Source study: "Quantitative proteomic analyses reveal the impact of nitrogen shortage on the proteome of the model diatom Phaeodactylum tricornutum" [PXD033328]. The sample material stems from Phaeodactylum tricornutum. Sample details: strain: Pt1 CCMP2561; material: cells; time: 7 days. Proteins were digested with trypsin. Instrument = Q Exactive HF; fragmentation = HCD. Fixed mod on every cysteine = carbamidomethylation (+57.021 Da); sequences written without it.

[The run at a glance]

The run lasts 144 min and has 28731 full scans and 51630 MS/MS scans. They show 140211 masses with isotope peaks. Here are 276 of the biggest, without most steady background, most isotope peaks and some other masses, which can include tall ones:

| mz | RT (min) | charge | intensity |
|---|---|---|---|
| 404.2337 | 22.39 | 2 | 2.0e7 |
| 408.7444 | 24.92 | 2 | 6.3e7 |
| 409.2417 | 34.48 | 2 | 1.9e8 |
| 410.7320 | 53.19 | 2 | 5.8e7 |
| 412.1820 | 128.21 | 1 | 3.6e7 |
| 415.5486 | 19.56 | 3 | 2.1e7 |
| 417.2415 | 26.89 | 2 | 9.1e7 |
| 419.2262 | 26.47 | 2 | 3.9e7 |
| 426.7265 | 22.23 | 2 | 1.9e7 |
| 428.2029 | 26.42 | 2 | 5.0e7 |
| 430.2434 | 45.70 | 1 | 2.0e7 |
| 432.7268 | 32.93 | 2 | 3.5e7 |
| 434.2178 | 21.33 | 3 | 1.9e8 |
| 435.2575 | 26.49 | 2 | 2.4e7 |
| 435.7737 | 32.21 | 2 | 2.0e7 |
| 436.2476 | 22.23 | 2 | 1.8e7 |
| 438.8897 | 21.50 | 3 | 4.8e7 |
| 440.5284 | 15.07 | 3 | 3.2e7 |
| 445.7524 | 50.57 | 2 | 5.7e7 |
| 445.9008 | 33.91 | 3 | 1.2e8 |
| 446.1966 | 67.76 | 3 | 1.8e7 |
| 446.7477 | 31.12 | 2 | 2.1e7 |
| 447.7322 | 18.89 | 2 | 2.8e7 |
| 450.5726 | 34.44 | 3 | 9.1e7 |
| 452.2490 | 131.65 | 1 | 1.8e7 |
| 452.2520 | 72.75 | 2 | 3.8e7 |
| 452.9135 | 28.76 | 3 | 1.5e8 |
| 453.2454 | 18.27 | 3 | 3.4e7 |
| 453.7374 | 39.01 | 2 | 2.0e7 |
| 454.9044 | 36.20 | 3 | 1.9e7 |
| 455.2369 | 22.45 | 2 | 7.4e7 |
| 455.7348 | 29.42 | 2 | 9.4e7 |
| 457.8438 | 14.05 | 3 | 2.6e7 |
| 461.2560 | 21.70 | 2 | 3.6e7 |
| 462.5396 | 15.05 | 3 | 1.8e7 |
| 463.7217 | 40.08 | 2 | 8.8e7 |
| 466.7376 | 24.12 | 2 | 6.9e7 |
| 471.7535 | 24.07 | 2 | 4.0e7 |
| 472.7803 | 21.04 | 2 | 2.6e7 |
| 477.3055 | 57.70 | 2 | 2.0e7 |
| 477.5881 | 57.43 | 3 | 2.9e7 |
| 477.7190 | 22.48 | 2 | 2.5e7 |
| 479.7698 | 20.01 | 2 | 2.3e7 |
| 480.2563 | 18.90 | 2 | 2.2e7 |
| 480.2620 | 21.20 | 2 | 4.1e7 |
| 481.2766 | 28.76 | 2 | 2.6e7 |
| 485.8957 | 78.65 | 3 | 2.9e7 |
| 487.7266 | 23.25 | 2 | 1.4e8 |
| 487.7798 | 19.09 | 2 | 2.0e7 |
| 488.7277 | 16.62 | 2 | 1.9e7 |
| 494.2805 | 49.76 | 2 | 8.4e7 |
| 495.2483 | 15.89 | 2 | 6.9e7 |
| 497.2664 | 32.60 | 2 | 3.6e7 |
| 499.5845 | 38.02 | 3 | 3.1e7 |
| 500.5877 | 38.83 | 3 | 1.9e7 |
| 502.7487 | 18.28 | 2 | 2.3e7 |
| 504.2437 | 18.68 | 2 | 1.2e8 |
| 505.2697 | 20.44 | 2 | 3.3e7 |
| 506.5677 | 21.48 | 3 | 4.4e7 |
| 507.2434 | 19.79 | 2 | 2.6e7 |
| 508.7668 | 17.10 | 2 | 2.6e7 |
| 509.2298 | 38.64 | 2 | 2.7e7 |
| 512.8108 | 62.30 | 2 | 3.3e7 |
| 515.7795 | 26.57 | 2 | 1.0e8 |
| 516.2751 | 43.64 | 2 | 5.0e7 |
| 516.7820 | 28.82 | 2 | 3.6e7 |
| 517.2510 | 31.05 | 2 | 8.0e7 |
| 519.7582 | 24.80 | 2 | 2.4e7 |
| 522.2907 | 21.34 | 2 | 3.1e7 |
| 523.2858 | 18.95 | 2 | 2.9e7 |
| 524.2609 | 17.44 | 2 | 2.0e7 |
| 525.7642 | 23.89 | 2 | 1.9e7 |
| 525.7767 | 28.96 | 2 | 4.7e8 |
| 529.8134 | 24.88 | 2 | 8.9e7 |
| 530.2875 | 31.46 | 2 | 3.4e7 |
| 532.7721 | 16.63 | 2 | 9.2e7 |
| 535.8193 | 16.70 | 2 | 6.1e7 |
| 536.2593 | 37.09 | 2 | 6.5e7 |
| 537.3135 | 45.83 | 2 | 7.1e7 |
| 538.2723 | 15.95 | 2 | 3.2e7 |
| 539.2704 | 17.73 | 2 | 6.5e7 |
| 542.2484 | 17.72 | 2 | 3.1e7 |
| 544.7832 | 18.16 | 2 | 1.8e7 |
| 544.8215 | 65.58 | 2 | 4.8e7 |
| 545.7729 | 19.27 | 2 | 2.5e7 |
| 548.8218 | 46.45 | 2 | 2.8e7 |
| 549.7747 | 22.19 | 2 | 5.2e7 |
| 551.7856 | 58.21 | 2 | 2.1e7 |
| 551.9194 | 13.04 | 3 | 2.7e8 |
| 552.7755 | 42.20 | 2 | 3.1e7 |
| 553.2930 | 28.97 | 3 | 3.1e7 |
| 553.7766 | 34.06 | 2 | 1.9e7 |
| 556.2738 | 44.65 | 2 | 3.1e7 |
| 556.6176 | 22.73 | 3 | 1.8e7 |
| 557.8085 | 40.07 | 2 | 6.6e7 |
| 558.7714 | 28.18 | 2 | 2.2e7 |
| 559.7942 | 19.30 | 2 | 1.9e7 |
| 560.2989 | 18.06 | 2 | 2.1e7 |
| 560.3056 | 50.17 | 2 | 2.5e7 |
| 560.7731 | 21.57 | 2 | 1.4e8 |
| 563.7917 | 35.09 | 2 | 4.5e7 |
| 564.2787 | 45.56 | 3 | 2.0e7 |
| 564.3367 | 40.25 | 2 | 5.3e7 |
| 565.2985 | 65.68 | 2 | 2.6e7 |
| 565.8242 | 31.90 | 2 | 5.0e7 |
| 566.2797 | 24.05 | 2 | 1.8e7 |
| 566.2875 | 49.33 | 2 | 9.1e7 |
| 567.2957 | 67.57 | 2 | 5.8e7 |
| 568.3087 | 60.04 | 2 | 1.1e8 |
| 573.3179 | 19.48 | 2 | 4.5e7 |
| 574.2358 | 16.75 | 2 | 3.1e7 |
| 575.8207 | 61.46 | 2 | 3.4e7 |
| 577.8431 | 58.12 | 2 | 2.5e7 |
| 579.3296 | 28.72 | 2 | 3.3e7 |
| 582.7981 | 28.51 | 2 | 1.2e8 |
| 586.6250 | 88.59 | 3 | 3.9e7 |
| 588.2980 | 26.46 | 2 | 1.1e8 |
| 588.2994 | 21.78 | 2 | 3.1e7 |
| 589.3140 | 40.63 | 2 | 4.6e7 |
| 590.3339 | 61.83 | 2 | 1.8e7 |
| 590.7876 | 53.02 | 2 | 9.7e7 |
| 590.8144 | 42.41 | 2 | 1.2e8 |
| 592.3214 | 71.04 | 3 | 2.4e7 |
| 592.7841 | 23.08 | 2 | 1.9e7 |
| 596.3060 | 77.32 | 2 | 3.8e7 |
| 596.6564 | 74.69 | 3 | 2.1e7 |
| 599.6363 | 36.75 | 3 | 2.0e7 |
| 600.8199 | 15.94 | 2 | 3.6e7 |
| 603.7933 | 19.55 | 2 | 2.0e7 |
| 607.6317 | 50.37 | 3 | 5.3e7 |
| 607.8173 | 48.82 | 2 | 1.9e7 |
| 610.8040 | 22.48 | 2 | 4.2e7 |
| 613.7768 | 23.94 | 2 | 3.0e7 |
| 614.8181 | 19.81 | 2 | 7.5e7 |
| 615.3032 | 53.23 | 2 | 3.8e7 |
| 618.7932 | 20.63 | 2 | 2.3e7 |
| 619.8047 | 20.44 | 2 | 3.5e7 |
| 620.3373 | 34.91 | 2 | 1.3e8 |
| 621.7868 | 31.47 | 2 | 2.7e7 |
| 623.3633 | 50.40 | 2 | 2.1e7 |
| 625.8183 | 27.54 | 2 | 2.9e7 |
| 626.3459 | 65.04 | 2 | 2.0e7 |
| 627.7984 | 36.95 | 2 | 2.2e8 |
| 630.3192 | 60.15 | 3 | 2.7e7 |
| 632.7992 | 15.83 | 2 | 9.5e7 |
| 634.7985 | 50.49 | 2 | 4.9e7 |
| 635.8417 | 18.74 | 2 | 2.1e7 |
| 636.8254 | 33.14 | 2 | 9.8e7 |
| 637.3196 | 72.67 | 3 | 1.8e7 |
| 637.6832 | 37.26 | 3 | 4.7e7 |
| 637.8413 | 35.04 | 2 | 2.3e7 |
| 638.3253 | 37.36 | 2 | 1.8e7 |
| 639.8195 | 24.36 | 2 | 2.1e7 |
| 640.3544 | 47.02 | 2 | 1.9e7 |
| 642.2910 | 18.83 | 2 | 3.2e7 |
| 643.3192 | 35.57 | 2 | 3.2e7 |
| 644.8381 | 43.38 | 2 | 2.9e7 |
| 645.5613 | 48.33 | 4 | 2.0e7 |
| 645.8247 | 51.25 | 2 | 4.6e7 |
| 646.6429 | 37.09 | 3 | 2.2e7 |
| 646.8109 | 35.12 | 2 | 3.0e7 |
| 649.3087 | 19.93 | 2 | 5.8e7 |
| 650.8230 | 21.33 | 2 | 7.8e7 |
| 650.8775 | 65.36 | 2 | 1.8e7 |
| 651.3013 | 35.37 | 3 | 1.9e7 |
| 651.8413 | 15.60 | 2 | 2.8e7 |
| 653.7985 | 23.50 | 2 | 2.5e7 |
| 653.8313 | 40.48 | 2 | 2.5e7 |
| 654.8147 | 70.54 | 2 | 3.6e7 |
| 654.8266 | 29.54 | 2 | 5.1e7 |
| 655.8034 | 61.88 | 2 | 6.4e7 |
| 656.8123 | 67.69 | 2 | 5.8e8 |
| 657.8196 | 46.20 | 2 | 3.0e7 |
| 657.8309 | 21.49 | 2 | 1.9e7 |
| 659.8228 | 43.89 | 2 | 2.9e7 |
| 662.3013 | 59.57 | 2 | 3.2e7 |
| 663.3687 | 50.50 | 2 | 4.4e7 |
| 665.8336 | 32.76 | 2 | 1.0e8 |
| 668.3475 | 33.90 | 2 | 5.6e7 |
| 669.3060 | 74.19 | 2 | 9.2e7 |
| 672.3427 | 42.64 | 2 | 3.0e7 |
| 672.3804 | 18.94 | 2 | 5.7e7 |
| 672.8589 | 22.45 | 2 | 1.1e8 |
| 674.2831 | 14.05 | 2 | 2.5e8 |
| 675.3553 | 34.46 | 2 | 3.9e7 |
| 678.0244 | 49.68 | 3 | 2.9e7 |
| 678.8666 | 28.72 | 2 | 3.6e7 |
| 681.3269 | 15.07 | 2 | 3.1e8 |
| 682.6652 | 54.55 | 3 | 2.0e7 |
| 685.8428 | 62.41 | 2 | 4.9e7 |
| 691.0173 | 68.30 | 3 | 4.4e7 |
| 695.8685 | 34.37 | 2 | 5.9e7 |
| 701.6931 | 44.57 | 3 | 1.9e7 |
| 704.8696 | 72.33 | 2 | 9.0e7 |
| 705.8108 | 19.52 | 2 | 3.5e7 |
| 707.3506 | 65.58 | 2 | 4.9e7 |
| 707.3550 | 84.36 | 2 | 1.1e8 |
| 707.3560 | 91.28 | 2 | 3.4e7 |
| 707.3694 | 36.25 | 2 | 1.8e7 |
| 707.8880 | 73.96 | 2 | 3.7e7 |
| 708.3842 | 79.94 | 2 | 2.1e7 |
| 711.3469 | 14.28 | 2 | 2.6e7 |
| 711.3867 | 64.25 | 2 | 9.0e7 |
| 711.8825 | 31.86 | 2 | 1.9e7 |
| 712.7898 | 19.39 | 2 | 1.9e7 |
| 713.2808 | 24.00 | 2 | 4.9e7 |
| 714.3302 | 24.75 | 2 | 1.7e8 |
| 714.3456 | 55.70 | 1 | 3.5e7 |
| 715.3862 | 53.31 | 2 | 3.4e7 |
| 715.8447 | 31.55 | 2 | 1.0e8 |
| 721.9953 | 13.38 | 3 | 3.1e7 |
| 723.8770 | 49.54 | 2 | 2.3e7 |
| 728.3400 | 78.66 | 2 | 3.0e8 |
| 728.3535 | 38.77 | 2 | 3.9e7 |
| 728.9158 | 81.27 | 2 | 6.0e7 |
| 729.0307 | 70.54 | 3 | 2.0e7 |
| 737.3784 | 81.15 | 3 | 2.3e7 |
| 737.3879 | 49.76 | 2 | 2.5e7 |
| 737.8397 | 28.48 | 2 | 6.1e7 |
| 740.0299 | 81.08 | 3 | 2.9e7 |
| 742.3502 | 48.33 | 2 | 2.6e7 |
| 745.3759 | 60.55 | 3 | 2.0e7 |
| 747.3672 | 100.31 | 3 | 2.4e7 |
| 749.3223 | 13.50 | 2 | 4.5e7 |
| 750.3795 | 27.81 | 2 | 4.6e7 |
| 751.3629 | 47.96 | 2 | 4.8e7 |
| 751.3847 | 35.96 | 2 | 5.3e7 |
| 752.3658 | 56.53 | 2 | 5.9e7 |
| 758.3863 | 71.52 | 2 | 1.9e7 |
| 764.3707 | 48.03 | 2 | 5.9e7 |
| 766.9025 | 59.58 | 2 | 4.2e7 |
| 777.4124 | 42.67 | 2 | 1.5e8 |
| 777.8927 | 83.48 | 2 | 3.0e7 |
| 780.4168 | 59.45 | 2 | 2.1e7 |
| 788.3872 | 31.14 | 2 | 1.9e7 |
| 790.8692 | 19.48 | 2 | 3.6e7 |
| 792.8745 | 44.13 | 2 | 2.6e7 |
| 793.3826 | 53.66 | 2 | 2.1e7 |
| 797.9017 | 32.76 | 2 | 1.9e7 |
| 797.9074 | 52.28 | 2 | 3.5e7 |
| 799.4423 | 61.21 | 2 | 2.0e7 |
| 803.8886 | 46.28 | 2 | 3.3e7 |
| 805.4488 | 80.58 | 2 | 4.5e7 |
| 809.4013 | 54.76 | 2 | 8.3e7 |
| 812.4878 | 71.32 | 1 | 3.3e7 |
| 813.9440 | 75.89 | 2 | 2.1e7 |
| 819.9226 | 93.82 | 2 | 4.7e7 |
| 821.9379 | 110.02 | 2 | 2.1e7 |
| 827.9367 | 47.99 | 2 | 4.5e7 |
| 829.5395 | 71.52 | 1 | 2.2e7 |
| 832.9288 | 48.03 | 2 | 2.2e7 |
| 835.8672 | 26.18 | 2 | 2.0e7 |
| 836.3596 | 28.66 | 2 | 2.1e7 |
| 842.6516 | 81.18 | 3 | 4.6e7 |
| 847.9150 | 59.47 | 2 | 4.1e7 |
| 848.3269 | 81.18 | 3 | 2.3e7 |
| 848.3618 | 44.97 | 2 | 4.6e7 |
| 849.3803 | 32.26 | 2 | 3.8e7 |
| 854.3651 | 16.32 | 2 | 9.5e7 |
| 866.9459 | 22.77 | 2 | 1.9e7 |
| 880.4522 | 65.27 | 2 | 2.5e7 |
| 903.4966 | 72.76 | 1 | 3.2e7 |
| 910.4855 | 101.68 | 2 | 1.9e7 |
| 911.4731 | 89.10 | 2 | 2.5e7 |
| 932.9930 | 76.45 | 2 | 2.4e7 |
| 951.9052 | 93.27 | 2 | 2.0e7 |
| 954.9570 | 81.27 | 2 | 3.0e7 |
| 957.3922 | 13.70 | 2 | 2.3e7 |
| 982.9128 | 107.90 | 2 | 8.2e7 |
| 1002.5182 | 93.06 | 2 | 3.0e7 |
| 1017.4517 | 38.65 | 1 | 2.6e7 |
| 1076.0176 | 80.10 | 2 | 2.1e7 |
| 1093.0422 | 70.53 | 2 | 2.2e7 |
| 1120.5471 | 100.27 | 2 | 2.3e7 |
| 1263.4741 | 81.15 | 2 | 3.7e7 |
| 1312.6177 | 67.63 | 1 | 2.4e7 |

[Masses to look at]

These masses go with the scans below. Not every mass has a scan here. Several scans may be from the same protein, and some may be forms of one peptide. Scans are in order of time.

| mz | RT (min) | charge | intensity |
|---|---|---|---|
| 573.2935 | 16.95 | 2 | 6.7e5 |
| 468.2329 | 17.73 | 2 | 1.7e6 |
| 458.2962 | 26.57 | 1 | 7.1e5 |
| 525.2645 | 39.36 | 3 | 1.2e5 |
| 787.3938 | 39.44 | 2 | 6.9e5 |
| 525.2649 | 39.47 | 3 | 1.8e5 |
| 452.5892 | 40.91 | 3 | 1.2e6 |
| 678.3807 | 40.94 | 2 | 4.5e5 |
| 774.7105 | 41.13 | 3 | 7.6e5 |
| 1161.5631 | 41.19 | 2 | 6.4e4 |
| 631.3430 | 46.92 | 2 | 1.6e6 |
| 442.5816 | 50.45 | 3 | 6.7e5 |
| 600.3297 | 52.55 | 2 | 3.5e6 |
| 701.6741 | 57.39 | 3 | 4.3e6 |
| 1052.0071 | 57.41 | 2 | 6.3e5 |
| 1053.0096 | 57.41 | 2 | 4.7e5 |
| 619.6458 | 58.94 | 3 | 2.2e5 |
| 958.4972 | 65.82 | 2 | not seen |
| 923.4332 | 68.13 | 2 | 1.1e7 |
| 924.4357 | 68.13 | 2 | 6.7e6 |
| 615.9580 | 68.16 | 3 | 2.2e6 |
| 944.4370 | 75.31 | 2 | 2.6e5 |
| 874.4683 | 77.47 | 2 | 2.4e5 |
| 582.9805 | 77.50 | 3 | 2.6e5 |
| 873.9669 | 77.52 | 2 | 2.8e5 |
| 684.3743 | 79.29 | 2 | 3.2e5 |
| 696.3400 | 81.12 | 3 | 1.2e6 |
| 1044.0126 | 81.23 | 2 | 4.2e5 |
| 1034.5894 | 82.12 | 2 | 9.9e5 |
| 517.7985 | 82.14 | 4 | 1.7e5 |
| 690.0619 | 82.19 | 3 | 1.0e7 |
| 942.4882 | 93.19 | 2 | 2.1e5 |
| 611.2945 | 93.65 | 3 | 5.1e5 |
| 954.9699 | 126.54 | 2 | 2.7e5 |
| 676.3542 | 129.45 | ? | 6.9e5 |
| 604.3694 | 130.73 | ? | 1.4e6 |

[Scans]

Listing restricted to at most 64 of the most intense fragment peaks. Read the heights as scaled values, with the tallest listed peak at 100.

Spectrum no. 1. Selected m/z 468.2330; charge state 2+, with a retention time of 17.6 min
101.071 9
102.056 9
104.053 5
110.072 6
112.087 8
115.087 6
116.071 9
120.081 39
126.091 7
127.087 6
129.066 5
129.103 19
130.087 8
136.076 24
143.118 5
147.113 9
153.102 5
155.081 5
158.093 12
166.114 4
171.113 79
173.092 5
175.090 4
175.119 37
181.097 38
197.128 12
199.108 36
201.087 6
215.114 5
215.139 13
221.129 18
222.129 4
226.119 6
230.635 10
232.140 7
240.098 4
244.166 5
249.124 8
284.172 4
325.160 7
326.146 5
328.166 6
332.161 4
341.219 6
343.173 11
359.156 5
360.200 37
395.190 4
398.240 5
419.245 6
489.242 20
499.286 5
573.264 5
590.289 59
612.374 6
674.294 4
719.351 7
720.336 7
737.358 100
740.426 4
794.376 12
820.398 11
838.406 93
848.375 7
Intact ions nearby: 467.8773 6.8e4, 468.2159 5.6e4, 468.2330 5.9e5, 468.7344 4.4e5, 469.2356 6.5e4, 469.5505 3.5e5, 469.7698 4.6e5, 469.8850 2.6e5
What each peak is: immonium Q = 101.071, immonium E = 102.056, immonium R-NH3 = 112.087, immonium F = 120.081, y1-NH3+ = 158.093, a2+ = 171.113, y1+ = 175.119, b2-H2O+ = 181.097, b2+ = 199.108, y2-NH3+ = 215.114, internal TF-CO = 221.129, y2+ = 232.140, internal TF = 249.124, b3-H2O+ = 328.166, y3-NH3+ = 343.173, internal TEQ = 359.156, y3+ = 360.200, y4+ = 489.242, y5-NH3+ = 573.264, y5+ = 590.289, y6-H2O+ = 719.351, y6-NH3+ = 720.336, y6+ = 737.358, y7-H2O+ = 820.398, y7+ = 838.406
Top hit: PTFTEQGR
Posterior probability: 0.99
Competing matches: none in contention
Protein: ATP synthase subunit beta (atpB, B7FS46)

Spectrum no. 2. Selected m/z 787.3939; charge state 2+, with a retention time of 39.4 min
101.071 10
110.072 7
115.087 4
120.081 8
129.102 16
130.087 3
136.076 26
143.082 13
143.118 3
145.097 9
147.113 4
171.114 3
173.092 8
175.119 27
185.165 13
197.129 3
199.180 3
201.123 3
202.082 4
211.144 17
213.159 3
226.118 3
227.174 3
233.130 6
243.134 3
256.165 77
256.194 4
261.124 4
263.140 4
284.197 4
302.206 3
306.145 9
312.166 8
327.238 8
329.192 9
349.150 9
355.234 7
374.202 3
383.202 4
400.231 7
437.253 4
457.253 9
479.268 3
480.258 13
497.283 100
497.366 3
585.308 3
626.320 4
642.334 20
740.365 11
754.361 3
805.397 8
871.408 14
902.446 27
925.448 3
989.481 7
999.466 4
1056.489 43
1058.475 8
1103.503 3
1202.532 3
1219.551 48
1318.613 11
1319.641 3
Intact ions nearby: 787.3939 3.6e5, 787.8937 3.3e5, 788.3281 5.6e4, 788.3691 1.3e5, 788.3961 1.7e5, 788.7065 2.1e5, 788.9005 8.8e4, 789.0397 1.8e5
What each peak is: immonium Q = 101.071, a2+ = 115.087, immonium Y = 136.076, b2+ = 143.082, y1+ = 175.119, internal LV-CO = 185.165, internal LV = 213.159, internal PGA = 226.118, b3+ = 256.165, internal VY = 263.140, internal ALV = 284.197, a4+ = 327.238, internal YGQ = 349.150, b4+ = 355.234, y4-NH3+ = 383.202, y4+ = 400.231, y5-NH3+ = 480.258, y5+ = 497.283, y6+ = 626.320, y7+ = 740.365, y8+ = 871.408, y9+ = 999.466, y10+ = 1056.489, y11-NH3+ = 1202.532, y11+ = 1219.551, y12+ = 1318.613
Top hit: AALVYGQMNEPPGAR
Posterior probability: 0.99
Competing matches: none in contention
Protein: ATP synthase subunit beta (atpB, B7FS46)

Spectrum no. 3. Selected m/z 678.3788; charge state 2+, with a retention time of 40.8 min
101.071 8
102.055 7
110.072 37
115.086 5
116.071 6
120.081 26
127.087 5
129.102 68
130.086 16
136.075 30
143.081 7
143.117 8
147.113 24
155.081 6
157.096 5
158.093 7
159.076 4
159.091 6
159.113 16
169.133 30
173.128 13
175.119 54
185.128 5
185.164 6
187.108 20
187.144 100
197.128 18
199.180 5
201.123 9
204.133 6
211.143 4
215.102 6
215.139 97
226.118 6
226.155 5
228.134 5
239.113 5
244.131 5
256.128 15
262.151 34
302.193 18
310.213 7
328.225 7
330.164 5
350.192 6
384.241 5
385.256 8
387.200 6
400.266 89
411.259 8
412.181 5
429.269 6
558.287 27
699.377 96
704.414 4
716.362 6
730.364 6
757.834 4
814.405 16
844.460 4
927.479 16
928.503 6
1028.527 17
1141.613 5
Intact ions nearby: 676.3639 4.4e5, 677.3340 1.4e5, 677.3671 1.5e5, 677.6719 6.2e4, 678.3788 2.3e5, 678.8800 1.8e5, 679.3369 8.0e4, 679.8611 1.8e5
What each peak is: y1-NH3+ = 158.093, y1+ = 175.119, a2+ = 187.144, b2-H2O+ = 197.128, b2+ = 215.139, internal PK = 226.155, b3-H2O+ = 310.213, b3+ = 328.225, internal TLD = 330.164, y6++ = 350.192, y3+ = 400.266, b4-H2O+ = 411.259, b4+ = 429.269, y6+ = 699.377, y7+ = 814.405, y8+ = 927.479, y9+ = 1028.527, y10+ = 1141.613
Top hit: TLLTLDPSDPKR
Posterior probability: 0.99
Competing matches: none in contention
Protein: Small ribosomal subunit protein uS4 N-terminal domain-containing protein (PTTT1_LOCUS29513, A0A8J9X856)

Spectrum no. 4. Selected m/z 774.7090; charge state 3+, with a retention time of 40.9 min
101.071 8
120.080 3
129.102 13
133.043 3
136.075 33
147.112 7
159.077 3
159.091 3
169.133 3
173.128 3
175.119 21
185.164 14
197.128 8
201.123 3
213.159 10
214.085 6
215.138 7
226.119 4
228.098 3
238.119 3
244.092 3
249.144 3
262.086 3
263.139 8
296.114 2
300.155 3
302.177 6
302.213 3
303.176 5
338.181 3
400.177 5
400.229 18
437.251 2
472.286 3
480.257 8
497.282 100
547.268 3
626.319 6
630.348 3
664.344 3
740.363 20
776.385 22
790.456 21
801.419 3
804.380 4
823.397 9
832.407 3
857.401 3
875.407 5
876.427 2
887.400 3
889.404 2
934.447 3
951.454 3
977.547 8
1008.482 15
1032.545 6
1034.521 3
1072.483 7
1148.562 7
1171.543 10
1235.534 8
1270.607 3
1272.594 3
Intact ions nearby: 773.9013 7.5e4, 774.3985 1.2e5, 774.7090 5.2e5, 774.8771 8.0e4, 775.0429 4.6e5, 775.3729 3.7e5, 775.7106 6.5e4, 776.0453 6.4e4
Compared with scan 2, the neutral mass is about 748.33 Da heavier. The peaks in common include scan 2's y1+, y4+, y5+, y6+ and y7+.
What each peak is: immonium Q = 101.071, immonium Y = 136.075, b2+ = 159.077, y1+ = 175.119, internal LV-CO = 185.164, internal LV = 213.159, internal PGA = 226.119, b3-H2O+ = 228.098, internal NE = 244.092, y5++ = 249.144, internal M[Oxidation]N = 262.086, internal VY = 263.139, y3+ = 303.176, b5-H2O+ = 400.177, y4+ = 400.229, y5-NH3+ = 480.257, y5+ = 497.282, y6+ = 626.319, y7+ = 740.363, a9+ = 776.385, b9+ = 804.380, y8-CH4SO+ = 823.397, b10-H2O+ = 857.401, b10+ = 875.407, y8+ = 887.400, y9-CH4SO+ = 951.454, y10-CH4SO+ = 1008.482, y10+ = 1072.483, y11-CH4SO+ = 1171.543, y11+ = 1235.534, y12-CH4SO+ = 1270.607
Top hit: TGSTAGSK[Carbamyl]AALVYGQM[Oxidation]NEPPGAR
Posterior probability: 0.90
Competing matches: none in contention
Protein: ATP synthase subunit beta (atpB, B7FS46)

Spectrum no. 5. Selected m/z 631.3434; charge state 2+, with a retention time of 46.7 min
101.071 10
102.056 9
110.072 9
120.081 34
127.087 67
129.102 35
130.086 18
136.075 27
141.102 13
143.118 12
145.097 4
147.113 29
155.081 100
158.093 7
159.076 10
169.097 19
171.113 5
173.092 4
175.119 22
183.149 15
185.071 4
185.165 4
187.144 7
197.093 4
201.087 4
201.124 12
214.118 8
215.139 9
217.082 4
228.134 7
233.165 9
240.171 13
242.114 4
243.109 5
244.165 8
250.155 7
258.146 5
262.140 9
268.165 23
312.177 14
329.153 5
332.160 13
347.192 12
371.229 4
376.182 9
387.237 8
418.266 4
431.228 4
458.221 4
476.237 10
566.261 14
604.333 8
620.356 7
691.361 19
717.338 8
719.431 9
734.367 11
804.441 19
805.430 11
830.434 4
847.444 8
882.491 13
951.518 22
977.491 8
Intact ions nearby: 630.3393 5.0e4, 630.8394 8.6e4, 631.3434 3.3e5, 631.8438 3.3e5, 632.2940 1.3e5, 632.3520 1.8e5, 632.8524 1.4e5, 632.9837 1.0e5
What each peak is: immonium E = 102.056, immonium F = 120.081, a2+ = 127.087, y1-H2O+ = 129.102, y1-NH3+ = 130.086, y1+ = 147.113, b2+ = 155.081, internal EA-CO = 173.092, internal EA = 201.087, internal LS = 201.124, a3+ = 240.171, b3-H2O+ = 250.155, y2-H2O+ = 258.146, b3+ = 268.165, y3+ = 347.192, y4-H2O+ = 458.221, y4+ = 476.237, y6-NH3+ = 717.338, y6+ = 734.367, y7+ = 847.444, y8-NH3+ = 977.491
Top hit: GPIFLSK[Carbamyl]EAEK
Posterior probability: 0.40
Competing matches: none in contention
Protein: ATP synthase subunit beta (atpB, B7FS46), if the peptide is right

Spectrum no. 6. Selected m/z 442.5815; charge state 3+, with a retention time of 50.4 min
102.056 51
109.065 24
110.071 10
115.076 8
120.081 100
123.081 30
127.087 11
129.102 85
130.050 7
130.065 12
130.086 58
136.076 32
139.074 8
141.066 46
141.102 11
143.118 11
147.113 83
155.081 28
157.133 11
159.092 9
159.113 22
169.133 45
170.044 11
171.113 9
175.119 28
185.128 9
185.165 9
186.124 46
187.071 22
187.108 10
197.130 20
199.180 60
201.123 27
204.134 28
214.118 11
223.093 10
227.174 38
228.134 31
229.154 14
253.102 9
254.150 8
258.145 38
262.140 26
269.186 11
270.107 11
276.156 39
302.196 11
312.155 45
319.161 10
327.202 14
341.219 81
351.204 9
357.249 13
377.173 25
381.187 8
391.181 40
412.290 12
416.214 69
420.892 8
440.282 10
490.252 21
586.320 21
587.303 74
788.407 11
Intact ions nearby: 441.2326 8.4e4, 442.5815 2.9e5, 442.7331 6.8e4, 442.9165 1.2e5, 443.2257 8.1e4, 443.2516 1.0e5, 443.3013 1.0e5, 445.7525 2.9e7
What each peak is: immonium E = 102.056, y1-H2O+ = 129.102, y1-NH3+ = 130.086, y1+ = 147.113, a2+ = 199.180, b2+ = 227.174, y2-H2O+ = 258.145, y2+ = 276.156, internal PVD = 312.155, internal INV = 327.202, b3+ = 341.219, y3+ = 391.181, a4+ = 412.290, b4+ = 440.282, y4+ = 490.252, y5+ = 587.303
Top hit: IINVIGEPVDEK
Posterior probability: 0.99
Competing matches: none in contention
Protein: ATP synthase subunit beta (atpB, B7FS46)

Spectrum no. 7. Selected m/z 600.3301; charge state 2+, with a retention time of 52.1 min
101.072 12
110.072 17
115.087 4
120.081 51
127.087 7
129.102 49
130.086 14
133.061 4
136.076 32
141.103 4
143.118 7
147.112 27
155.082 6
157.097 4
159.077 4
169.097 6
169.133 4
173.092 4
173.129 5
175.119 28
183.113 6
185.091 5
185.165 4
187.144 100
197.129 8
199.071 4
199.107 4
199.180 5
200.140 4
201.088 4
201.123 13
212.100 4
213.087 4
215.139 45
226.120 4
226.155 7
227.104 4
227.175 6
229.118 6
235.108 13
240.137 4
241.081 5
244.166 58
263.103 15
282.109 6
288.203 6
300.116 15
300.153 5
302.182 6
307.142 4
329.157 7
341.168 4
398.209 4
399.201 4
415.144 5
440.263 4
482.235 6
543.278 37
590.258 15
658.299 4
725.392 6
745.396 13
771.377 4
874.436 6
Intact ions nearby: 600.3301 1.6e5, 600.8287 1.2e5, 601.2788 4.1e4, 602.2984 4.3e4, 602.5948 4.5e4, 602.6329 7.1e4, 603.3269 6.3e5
Against scan 3, this peptide measures about 156.10 Da lighter. The peaks in common include scan 3's b2+. Shifted by that mass: scan 3's y3+ to 244.166 (y2+ here), y6+ to 543.278 (y5+ here), y7+ to 658.299 (y6+ here), y8+ to 771.377 (y7+ here).
What each peak is: y1-H2O+ = 129.102, y1-NH3+ = 130.086, y1+ = 147.112, a2+ = 187.144, b2-H2O+ = 197.129, b2+ = 215.139, y2-H2O+ = 226.155, y2+ = 244.166, internal DPS-H2O = 282.109, internal DPS = 300.116, internal DPSD = 415.144, y5+ = 543.278, y6+ = 658.299, y7+ = 771.377
Top hit: TLLTLDPSDPK
Posterior probability: 0.99
Competing matches: none in contention
Protein: Small ribosomal subunit protein uS4 N-terminal domain-containing protein (PTTT1_LOCUS29513, A0A8J9X856)

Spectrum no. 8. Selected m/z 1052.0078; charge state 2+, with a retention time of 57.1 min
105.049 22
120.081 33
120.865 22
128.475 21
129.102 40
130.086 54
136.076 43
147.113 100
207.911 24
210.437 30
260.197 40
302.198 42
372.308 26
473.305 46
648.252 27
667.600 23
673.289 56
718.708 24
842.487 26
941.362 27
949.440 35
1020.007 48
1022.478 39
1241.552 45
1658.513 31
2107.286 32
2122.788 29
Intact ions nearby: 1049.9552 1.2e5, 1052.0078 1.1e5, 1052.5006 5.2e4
What each peak is: y1-H2O+ = 129.102, y1-NH3+ = 130.086, immonium Y = 136.076, y1+ = 147.113, y2+ = 260.197, y5+ = 473.305, b6+ = 673.289, b8+ = 949.440, parent-CH4SO++ = 1020.007, b10+ = 1241.552
Top hit: TREGNDLYYEM[Oxidation]IEGGVIK
Posterior probability: 0.90
Competing matches: none in contention
Protein: ATP synthase subunit beta (atpB, B7FS46)

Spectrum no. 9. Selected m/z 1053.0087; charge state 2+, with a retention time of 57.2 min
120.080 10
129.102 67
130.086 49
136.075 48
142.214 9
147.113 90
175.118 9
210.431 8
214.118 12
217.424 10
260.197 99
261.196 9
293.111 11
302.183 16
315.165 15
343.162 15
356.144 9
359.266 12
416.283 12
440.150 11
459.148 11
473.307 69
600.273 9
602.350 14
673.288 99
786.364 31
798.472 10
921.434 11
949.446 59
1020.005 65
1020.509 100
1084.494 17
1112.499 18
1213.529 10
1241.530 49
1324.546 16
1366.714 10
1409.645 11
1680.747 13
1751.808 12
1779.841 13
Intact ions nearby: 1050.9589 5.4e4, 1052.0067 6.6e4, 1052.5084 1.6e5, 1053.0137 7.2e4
What each peak is: y1-H2O+ = 129.102, y1-NH3+ = 130.086, immonium Y = 136.075, y1+ = 147.113, internal GGV = 214.118, y2+ = 260.197, internal YE = 293.111, internal NDL = 343.162, y3+ = 359.266, y4+ = 416.283, internal YEM[Oxidation] = 440.150, y5+ = 473.307, y6+ = 602.350, b6+ = 673.288, b7+ = 786.364, y8-CH4SO+ = 798.472, b8+ = 949.446, parent-CH4SO++ = 1020.005, parent-CH4SO++ 13C = 1020.509, b9+ = 1112.499, b10+ = 1241.530, b15-CH4SO+ = 1680.747
Top hit: TREGNDLYYEM[Oxidation]IEGGVIK with an M+2 precursor
Posterior probability: 0.99
Competing matches: none in contention
Protein: ATP synthase subunit beta (atpB, B7FS46)

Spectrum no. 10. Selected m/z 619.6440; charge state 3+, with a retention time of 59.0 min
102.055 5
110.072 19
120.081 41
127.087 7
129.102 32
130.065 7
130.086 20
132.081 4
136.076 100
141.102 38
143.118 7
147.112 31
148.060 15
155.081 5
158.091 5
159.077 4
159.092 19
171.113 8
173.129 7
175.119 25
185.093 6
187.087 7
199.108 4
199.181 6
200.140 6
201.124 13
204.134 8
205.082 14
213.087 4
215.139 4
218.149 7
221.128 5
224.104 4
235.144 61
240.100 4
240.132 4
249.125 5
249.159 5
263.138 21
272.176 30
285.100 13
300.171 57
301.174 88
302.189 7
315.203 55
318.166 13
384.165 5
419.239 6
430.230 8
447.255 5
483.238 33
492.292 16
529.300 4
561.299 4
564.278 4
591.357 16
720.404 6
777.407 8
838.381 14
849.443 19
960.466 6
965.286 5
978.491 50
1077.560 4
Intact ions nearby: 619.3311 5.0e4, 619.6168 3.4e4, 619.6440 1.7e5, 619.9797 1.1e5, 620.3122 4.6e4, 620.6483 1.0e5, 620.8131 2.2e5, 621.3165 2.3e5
What each peak is: immonium E = 102.055, immonium H = 110.072, immonium F = 120.081, y1-H2O+ = 129.102, y1-NH3+ = 130.086, y1+ = 147.112, y2-H2O+ = 200.140, y2-NH3+ = 201.124, y2+ = 218.149, b2+ = 285.100, y3+ = 315.203, b3+ = 384.165, b4-CH4SO+ = 419.239, y4+ = 430.230, b4+ = 483.238, y5+ = 529.300, y7+ = 777.407, b8+ = 838.381
Top hit: HM[Oxidation]VVPSGNLETFVDPAK
Posterior probability: 0.99
Competing matches: none in contention
Protein: Uncharacterized protein (PTTT1_LOCUS13864, A0A8J9X341)

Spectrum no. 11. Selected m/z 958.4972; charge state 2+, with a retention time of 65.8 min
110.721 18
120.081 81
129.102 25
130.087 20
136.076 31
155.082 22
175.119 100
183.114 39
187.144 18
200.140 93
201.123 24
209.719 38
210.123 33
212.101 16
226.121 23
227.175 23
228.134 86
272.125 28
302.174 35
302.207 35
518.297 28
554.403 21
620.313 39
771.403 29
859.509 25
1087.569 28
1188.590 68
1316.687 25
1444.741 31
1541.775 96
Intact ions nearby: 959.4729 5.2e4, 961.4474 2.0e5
What each peak is: immonium F = 120.081, internal PG = 155.082, y1+ = 175.119, a2+ = 200.140, b2-H2O+ = 210.123, internal PGA = 226.121, b2+ = 228.134, y4+ = 518.297, y14++ = 771.403, y9+ = 1087.569, y11+ = 1316.687, y13+ = 1444.741, y14+ = 1541.775
Top hit: QVFPGAQTNDQLVETIR
Posterior probability: 0.90
Competing matches: none in contention
Protein: Limiting CO2-inducible protein B/C beta carbonyic anhydrase domain-containing protein (pt32401, A0A173M023)

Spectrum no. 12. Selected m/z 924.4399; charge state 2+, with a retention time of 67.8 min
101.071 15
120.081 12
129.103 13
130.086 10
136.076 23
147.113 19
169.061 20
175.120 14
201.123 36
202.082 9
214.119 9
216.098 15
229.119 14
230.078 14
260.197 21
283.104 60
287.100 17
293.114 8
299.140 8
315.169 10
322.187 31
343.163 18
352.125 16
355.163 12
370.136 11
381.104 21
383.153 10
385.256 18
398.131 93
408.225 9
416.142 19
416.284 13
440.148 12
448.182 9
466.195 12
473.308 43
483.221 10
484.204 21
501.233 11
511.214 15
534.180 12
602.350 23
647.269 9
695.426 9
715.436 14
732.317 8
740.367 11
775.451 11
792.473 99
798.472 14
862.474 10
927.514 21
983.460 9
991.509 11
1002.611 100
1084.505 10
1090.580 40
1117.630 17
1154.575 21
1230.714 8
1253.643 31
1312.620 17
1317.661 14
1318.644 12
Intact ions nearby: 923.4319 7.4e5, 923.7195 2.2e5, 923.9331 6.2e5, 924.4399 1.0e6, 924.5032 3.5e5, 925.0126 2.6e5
What each peak is: y1-H2O+ = 129.103, y1-NH3+ = 130.086, immonium Y = 136.076, y1+ = 147.113, b2-H2O+ = 169.061, internal GGV = 214.119, y2+ = 260.197, b3-H2O+ = 283.104, internal GND = 287.100, internal NDL = 343.163, b4-H2O+ = 398.131, b4+ = 416.142, y4+ = 416.284, internal YEM[Oxidation] = 440.148, y5+ = 473.308, b5-H2O+ = 511.214, y6+ = 602.350, y7+ = 715.436, y8-CH4SO+ = 798.472, y8+ = 862.474, y9-CH4SO+ = 927.514, y9+ = 991.509, y10-CH4SO+ = 1090.580, y10+ = 1154.575, y11-CH4SO+ = 1253.643
Top hit: EGNDLYYEM[Oxidation]IEGGVIK with an M+2 precursor
Posterior probability: 0.99
Competing matches: none in contention
Protein: ATP synthase subunit beta (atpB, B7FS46)

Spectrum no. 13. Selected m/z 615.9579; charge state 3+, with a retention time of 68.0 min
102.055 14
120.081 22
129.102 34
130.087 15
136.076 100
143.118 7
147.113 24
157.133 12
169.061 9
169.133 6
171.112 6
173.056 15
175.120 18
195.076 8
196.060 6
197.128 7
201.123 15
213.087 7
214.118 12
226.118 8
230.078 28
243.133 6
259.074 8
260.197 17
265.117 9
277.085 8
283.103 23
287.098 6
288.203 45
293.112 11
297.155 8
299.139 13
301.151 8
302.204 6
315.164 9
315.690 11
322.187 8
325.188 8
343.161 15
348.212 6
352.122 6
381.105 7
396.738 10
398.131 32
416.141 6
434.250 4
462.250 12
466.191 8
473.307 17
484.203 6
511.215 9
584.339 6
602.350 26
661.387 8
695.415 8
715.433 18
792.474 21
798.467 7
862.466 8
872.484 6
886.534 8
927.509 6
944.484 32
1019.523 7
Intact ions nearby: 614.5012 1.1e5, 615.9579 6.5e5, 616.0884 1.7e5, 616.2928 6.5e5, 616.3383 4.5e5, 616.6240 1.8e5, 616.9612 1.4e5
Compared with scan 8, the neutral mass is about 257.15 Da lighter. The peaks in common include scan 8's y1+, y2+ and y5+. Shifted by that mass: scan 8's b6+ to 416.141 (b4+ here).
What each peak is: a1+ = 102.055, y1-H2O+ = 129.102, y1-NH3+ = 130.087, immonium Y = 136.076, y1+ = 147.113, b2-H2O+ = 169.061, internal GGV = 214.118, y2+ = 260.197, b3-H2O+ = 283.103, internal GND = 287.098, internal NDL = 343.161, b4-H2O+ = 398.131, b4+ = 416.141, y5+ = 473.307, b5-H2O+ = 511.215, y6-H2O+ = 584.339, y6+ = 602.350, y7+ = 715.433, y8-CH4SO+ = 798.467, y8+ = 862.466, y9-CH4SO+ = 927.509
Top hit: EGNDLYYEM[Oxidation]IEGGVIK
Posterior probability: 0.90
Competing matches: none in contention
Protein: ATP synthase subunit beta (atpB, B7FS46)

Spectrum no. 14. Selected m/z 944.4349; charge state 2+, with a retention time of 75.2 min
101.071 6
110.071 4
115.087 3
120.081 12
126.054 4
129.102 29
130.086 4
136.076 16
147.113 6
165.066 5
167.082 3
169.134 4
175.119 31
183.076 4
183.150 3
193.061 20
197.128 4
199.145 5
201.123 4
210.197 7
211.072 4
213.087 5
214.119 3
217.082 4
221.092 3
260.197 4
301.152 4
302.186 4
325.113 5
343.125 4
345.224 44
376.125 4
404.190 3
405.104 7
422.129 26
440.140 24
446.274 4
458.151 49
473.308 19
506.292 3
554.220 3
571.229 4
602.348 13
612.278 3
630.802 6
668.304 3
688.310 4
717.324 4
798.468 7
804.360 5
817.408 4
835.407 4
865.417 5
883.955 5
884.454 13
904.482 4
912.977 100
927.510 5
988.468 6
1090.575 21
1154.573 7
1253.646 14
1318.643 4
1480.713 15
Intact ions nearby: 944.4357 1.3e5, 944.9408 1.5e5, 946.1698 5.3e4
Against scan 13, this peptide measures about 42.00 Da heavier. Recurring here: that scan's y1+, y2+, y5+ and y6+. Moved by the same mass: scan 13's b4+ to 458.151.
What each peak is: y1-H2O+ = 129.102, y1-NH3+ = 130.086, immonium Y = 136.076, y1+ = 147.113, b2-H2O+ = 211.072, internal GGV = 214.119, y2+ = 260.197, b3-H2O+ = 325.113, b3+ = 343.125, b4-H2O+ = 440.140, b4+ = 458.151, y5+ = 473.308, b5+ = 571.229, y6+ = 602.348, y8-CH4SO+ = 798.468, y9-CH4SO+ = 927.510, y10-CH4SO+ = 1090.575, y10+ = 1154.573, y11-CH4SO+ = 1253.646
Top hit: [Acetyl]-EGNDLYYEM[Oxidation]IEGGVIK
Posterior probability: 0.85
Competing matches: none in contention
Protein: ATP synthase subunit beta (atpB, B7FS46)

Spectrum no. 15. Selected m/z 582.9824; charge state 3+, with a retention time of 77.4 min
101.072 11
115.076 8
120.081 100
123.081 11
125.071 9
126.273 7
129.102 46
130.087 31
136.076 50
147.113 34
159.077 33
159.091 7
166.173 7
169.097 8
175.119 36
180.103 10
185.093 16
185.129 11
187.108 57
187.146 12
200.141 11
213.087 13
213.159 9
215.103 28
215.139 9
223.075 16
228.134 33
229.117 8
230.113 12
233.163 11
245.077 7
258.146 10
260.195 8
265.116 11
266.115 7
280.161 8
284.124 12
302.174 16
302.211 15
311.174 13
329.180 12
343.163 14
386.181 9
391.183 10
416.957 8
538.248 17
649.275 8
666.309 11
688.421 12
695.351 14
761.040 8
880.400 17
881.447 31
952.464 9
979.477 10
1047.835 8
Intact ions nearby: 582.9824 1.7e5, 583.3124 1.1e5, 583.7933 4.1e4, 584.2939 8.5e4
What each peak is: immonium Q = 101.072, immonium F = 120.081, y1-H2O+ = 129.102, y1-NH3+ = 130.087, y1+ = 147.113, internal GAV = 228.134, y2-H2O+ = 258.146, b3-H2O+ = 311.174, b3+ = 329.180, internal DVQ = 343.163, y3+ = 391.183, y4+ = 538.248, y5-NH3+ = 649.275, y5+ = 666.309, y7+ = 880.400, y8+ = 979.477
Top hit: VTQVIGAVVDVQFDEK
Posterior probability: 0.90
Competing matches: none in contention
Protein: ATP synthase subunit beta (atpB, B7FS46)

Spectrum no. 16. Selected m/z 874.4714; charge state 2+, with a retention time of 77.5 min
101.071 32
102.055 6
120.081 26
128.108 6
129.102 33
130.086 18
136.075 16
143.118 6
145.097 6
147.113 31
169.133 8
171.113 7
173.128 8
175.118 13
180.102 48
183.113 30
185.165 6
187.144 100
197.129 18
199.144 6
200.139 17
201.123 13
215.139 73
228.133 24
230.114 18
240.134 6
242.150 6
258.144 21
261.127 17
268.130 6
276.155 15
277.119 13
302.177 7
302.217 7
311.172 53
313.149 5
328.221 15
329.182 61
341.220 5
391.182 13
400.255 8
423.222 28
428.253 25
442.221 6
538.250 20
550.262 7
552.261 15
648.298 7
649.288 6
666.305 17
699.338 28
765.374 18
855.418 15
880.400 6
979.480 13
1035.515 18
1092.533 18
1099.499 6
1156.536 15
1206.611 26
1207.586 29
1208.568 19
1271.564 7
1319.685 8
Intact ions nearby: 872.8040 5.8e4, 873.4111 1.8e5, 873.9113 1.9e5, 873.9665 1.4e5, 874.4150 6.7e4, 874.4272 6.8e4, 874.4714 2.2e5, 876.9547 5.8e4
What each peak is: immonium Q = 101.071, immonium E = 102.055, immonium F = 120.081, y1-H2O+ = 129.102, y1-NH3+ = 130.086, y1+ = 147.113, a2+ = 173.128, b2-H2O+ = 183.113, b2+ = 201.123, internal GAV = 228.133, internal IGA = 242.150, y2-H2O+ = 258.144, y2+ = 276.155, b3-H2O+ = 311.172, b3+ = 329.182, internal QVI = 341.220, y3+ = 391.182, a4+ = 400.255, b4+ = 428.253, y4+ = 538.250, y5-H2O+ = 648.298, y5-NH3+ = 649.288, y5+ = 666.305, y6+ = 765.374, y7+ = 880.400, y8+ = 979.480, y11+ = 1206.611, y12+ = 1319.685
Top hit: VTQVIGAVVDVQFDEK with an M+1 precursor
Posterior probability: 0.99
Competing matches: none in contention
Protein: ATP synthase subunit beta (atpB, B7FS46)

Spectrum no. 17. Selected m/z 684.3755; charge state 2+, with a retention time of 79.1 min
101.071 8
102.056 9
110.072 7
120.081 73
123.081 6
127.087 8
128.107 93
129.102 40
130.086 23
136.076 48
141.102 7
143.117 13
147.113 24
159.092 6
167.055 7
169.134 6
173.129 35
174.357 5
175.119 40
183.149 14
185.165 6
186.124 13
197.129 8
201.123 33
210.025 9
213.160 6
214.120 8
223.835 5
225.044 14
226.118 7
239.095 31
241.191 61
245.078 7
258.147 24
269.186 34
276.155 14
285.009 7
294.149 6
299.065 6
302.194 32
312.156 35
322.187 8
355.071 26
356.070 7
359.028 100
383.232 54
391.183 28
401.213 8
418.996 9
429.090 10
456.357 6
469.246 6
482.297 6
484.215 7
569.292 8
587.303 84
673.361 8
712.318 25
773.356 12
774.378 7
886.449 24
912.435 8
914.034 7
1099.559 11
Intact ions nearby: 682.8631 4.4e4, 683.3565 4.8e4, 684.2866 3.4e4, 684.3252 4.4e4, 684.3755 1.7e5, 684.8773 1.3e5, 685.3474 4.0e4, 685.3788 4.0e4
Against scan 6, the neutral mass is about 42.01 Da heavier. Shared peaks include that scan's y1+, y2+, y3+ and y5+. Shifted by that mass: scan 6's b2+ to 269.186, b3+ to 383.232, b4+ to 482.297.
What each peak is: immonium E = 102.056, a1+ = 128.107, y1-H2O+ = 129.102, y1-NH3+ = 130.086, y1+ = 147.113, a2+ = 241.191, y2-H2O+ = 258.147, b2+ = 269.186, y2+ = 276.155, internal PVD = 312.156, b3+ = 383.232, y3+ = 391.183, b4+ = 482.297, y5-H2O+ = 569.292, y5+ = 587.303, y7+ = 773.356, y8+ = 886.449, y10+ = 1099.559
Top hit: [Acetyl]-IINVIGEPVDEK
Posterior probability: 0.90
Competing matches: none in contention
Protein: ATP synthase subunit beta (atpB, B7FS46)

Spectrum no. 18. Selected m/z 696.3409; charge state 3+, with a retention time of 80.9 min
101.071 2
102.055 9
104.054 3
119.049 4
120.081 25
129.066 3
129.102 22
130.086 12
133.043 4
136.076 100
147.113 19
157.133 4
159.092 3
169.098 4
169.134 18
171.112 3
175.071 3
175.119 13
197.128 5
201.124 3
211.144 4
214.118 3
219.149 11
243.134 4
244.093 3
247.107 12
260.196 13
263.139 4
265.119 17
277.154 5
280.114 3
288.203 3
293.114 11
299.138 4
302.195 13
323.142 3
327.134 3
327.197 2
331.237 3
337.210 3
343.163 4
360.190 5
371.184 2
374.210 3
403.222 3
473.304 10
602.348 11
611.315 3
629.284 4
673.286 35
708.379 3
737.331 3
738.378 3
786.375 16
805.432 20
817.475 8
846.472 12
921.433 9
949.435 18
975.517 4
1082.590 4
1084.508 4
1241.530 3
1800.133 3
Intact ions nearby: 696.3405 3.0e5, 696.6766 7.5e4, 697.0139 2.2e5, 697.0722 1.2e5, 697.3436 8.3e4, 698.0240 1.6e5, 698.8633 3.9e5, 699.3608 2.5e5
Against scan 8, this peptide measures about 16.00 Da lighter. The peaks in common include that scan's b6+, b8+, b10+, y1+, y2+ and y5+.
What each peak is: immonium E = 102.055, immonium M = 104.054, y1-H2O+ = 129.102, y1-NH3+ = 130.086, immonium Y = 136.076, y1+ = 147.113, internal GGV = 214.118, internal IE = 243.134, internal EGG = 244.093, y2+ = 260.196, internal YE-CO = 265.119, internal LY = 277.154, internal YE = 293.114, internal YY-CO = 299.138, internal YY = 327.134, internal NDL = 343.163, y5+ = 473.304, y6+ = 602.348, b6+ = 673.286, b7+ = 786.375, y8+ = 846.472, a8+ = 921.433, b8+ = 949.435, y9+ = 975.517, b10+ = 1241.530
Top hit: TREGNDLYYEMIEGGVIK
Posterior probability: 0.99
Competing matches: none in contention
Protein: ATP synthase subunit beta (atpB, B7FS46)

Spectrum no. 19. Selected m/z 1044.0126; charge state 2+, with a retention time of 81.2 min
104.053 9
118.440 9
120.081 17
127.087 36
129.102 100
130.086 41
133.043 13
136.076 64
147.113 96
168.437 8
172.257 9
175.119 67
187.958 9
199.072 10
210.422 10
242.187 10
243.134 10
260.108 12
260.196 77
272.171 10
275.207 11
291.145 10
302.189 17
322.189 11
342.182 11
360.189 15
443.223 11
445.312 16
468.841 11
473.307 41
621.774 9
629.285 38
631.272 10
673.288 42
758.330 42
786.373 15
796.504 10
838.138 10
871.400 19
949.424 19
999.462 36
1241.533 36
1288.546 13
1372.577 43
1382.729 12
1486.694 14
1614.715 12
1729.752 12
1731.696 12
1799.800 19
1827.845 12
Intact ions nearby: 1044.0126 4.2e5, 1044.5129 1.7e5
Same neutral mass as scan 18, in a different charge state and at about the same time. The peaks in common include that scan's b6+, b7+, b8+, b10+, y1+, y2+ and y5+.
What each peak is: immonium M = 104.053, y1-H2O+ = 129.102, y1-NH3+ = 130.086, immonium Y = 136.076, y1+ = 147.113, y2-H2O+ = 242.187, internal IE = 243.134, y2+ = 260.196, y5+ = 473.307, b6+ = 673.288, b7+ = 786.373, b8+ = 949.424, b10+ = 1241.533, b11+ = 1372.577, b13+ = 1614.715, b16+ = 1827.845
Top hit: TREGNDLYYEMIEGGVIK
Posterior probability: 0.90
Competing matches: none in contention
Protein: ATP synthase subunit beta (atpB, B7FS46)

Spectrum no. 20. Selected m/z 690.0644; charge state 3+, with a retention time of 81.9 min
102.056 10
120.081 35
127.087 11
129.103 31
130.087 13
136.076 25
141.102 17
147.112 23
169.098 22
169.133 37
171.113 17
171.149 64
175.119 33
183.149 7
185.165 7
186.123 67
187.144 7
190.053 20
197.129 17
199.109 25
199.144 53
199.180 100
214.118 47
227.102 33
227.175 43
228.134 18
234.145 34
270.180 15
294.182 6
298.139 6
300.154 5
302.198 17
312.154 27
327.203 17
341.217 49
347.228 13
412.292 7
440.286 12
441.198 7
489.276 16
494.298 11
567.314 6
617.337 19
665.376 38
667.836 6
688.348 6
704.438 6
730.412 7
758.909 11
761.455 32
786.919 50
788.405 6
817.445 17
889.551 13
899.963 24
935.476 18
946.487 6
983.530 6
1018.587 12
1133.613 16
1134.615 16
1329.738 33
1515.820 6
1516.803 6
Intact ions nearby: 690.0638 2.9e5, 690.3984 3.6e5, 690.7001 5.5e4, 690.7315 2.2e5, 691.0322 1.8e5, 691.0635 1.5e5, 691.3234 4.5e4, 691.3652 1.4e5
Compared with scan 6, the neutral mass is about 742.45 Da heavier. The peaks in common include that scan's b2+, b3+, b4+ and y1+. Shifted by that mass: scan 6's y2+ to 1018.587 (y9+ here), y3+ to 1133.613 (y10+ here), y5+ to 1329.738 (y12+ here).
What each peak is: immonium E = 102.056, immonium F = 120.081, y1-H2O+ = 129.103, y1-NH3+ = 130.087, y1+ = 147.112, a2+ = 199.180, b2+ = 227.175, y2+ = 234.145, internal VIG = 270.180, internal IGE = 300.154, internal PVD = 312.154, internal INV = 327.203, b3+ = 341.217, y3+ = 347.228, a4+ = 412.292, b4+ = 440.286, internal EPVD = 441.198, y4+ = 494.298, y10++ = 567.314, y12++ = 665.376, y6+ = 704.438, y7+ = 761.455, y8+ = 889.551, y9+ = 1018.587, y10+ = 1133.613, y10+ 13C = 1134.615, y12+ = 1329.738, y14+ = 1515.820
Top hit: IINVIGEPVDEKGPIFLSK
Posterior probability: 0.99
Competing matches: none in contention
Protein: ATP synthase subunit beta (atpB, B7FS46)

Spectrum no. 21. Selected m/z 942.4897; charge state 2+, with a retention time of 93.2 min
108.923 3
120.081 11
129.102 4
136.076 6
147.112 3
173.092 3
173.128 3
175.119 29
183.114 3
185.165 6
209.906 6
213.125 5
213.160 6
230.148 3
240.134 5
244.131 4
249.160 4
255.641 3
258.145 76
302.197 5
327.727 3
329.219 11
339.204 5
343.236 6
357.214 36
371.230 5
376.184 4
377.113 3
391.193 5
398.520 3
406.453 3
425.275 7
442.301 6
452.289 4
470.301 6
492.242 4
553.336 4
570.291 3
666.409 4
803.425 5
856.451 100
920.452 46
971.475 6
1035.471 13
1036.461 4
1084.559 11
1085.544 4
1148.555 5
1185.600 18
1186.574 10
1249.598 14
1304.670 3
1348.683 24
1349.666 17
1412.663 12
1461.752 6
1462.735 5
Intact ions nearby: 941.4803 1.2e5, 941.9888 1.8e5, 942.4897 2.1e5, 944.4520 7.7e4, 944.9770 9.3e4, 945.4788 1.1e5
What each peak is: immonium Y = 136.076, internal AT = 173.092, y1+ = 175.119, internal LV-CO = 185.165, internal LV = 213.160, a3+ = 230.148, b3-H2O+ = 240.134, b3+ = 258.145, a4+ = 329.219, b4-H2O+ = 339.204, b4+ = 357.214, y3+ = 391.193, a5+ = 442.301, b5-H2O+ = 452.289, b5+ = 470.301, y4+ = 492.242, y8-CH4SO+ = 856.451, y8+ = 920.452, y9-CH4SO+ = 971.475, y9+ = 1035.471, y10-CH4SO+ = 1084.559, y10+ = 1148.555, y11+ = 1249.598, y12-CH4SO+ = 1348.683, y12+ = 1412.663, y13-CH4SO+ = 1461.752
Top hit: SGLVLYTLDPM[Oxidation]LATTDR with an M+2 precursor
Posterior probability: 0.99
Competing matches: none in contention
Protein: Uncharacterized protein (PTTT1_LOCUS13864, A0A8J9X341)

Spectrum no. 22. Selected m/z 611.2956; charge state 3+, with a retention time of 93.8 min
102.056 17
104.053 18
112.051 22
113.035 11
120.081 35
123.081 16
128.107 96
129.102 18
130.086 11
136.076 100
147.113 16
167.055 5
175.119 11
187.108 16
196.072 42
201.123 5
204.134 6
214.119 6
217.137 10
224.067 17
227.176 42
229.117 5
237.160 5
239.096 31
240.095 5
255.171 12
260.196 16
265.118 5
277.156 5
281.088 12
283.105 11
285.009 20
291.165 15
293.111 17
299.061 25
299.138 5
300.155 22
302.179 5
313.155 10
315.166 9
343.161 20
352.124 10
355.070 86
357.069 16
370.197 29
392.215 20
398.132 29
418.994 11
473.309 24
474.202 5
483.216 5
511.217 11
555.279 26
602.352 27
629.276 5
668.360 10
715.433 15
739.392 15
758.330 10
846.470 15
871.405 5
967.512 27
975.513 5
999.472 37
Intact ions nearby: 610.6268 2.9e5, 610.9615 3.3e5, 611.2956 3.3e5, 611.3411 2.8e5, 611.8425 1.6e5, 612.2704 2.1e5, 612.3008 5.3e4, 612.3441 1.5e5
What each peak is: a1+ = 102.056, immonium M = 104.053, y1-H2O+ = 129.102, y1-NH3+ = 130.086, immonium Y = 136.076, y1+ = 147.113, internal GGV = 214.119, y5++ = 237.160, y2+ = 260.196, b3-H2O+ = 283.105, internal IEG = 300.155, internal NDL = 343.161, b4-H2O+ = 398.132, y5+ = 473.309, b5-H2O+ = 511.217, y6+ = 602.352, y7+ = 715.433, y8+ = 846.470, y9+ = 975.513
Top hit: EGNDLYYEMIEGGVIK with an M+2 precursor
Posterior probability: 0.90
Competing matches: none in contention
Protein: ATP synthase subunit beta (atpB, B7FS46)

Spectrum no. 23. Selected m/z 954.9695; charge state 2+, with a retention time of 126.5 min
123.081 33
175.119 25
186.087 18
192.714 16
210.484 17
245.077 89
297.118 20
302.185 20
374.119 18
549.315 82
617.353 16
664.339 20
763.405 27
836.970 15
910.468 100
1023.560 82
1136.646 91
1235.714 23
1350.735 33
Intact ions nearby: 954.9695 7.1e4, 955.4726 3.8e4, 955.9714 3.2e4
What each peak is: y1+ = 175.119, internal GQ = 186.087, b2+ = 245.077, b3+ = 374.119, y4+ = 549.315, y5+ = 664.339, y6+ = 763.405, y7+ = 910.468, y8+ = 1023.560, y9+ = 1136.646, y10+ = 1235.714, y11+ = 1350.735
Top hit: DEEGQDVLLFVDNIFR
Posterior probability: 0.99
Competing matches: none in contention
Protein: ATP synthase subunit beta (atpB, B7FS46)

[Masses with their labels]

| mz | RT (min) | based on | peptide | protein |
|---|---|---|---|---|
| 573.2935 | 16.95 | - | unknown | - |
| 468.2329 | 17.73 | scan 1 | PTFTEQGR | atpB |
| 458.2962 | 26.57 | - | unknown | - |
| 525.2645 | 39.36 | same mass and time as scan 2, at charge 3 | AALVYGQMNEPPGAR | atpB |
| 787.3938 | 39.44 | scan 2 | AALVYGQMNEPPGAR | atpB |
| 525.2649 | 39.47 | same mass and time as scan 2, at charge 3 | AALVYGQMNEPPGAR | atpB |
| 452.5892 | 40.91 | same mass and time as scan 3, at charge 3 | TLLTLDPSDPKR | Small ribosomal subunit protein uS4 N-terminal domain-containing protein (A0A8J9X856) |
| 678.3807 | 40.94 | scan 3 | TLLTLDPSDPKR | Small ribosomal subunit protein uS4 N-terminal domain-containing protein (A0A8J9X856) |
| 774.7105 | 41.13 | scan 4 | TGSTAGSK[Carbamyl]AALVYGQM[Oxidation]NEPPGAR | atpB |
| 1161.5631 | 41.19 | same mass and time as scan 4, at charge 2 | TGSTAGSK[Carbamyl]AALVYGQM[Oxidation]NEPPGAR | atpB |
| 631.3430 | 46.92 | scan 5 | GPIFLSK[Carbamyl]EAEK (only a guess) | atpB, if the peptide is right |
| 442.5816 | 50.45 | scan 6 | IINVIGEPVDEK | atpB |
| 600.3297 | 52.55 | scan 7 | TLLTLDPSDPK | Small ribosomal subunit protein uS4 N-terminal domain-containing protein (A0A8J9X856) |
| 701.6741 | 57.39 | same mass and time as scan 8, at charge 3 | TREGNDLYYEM[Oxidation]IEGGVIK | atpB |
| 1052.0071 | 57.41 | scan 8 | TREGNDLYYEM[Oxidation]IEGGVIK | atpB |
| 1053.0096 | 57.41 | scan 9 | TREGNDLYYEM[Oxidation]IEGGVIK with an M+2 precursor | atpB |
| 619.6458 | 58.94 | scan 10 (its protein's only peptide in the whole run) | HM[Oxidation]VVPSGNLETFVDPAK | Uncharacterized protein (A0A8J9X341) (rests on one peptide) |
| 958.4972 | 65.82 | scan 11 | QVFPGAQTNDQLVETIR | Limiting CO2-inducible protein B/C beta carbonyic anhydrase domain-containing protein (A0A173M023) |
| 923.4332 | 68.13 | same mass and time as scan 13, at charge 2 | EGNDLYYEM[Oxidation]IEGGVIK | atpB |
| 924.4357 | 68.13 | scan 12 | EGNDLYYEM[Oxidation]IEGGVIK with an M+2 precursor | atpB |
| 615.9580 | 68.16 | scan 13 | EGNDLYYEM[Oxidation]IEGGVIK | atpB |
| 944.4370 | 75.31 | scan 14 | [Acetyl]-EGNDLYYEM[Oxidation]IEGGVIK | atpB |
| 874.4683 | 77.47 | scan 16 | VTQVIGAVVDVQFDEK with an M+1 precursor | atpB |
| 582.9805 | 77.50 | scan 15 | VTQVIGAVVDVQFDEK | atpB |
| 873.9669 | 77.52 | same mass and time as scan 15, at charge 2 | VTQVIGAVVDVQFDEK | atpB |
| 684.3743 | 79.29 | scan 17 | [Acetyl]-IINVIGEPVDEK | atpB |
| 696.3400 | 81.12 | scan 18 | TREGNDLYYEMIEGGVIK | atpB |
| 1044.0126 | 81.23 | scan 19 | TREGNDLYYEMIEGGVIK | atpB |
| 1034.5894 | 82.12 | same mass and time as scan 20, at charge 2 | IINVIGEPVDEKGPIFLSK | atpB |
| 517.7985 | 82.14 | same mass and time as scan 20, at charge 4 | IINVIGEPVDEKGPIFLSK | atpB |
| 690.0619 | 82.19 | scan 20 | IINVIGEPVDEKGPIFLSK | atpB |
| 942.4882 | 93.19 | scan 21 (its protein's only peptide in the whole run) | SGLVLYTLDPM[Oxidation]LATTDR with an M+2 precursor | Uncharacterized protein (A0A8J9X341) (rests on one peptide) |
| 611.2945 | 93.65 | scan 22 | EGNDLYYEMIEGGVIK with an M+2 precursor | atpB |
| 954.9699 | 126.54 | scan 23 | DEEGQDVLLFVDNIFR | atpB |
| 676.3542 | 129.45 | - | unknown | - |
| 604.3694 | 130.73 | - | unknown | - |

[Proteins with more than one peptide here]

- Scans 1, 2, 4, 6, 8, 9, 12, 13, 14, 15, 16, 17, 18, 19, 20, 22 and 23: 9 peptides of ATP synthase subunit beta (atpB, B7FS46). These scans cover residues 28-43, 111-129, 142-149, 211-228, 233-255 and 271-286 of its 501 residues. Scan 5 may belong here too.
- Scans 3 and 7: 2 peptides of Small ribosomal subunit protein uS4 N-terminal domain-containing protein (PTTT1_LOCUS29513, A0A8J9X856). These scans cover residues 50-61 of its 167 residues.
- Scans 10 and 21: 2 peptides of Uncharacterized protein (PTTT1_LOCUS13864, A0A8J9X341). These scans cover residues 10-26 and 107-123 of its 181 residues.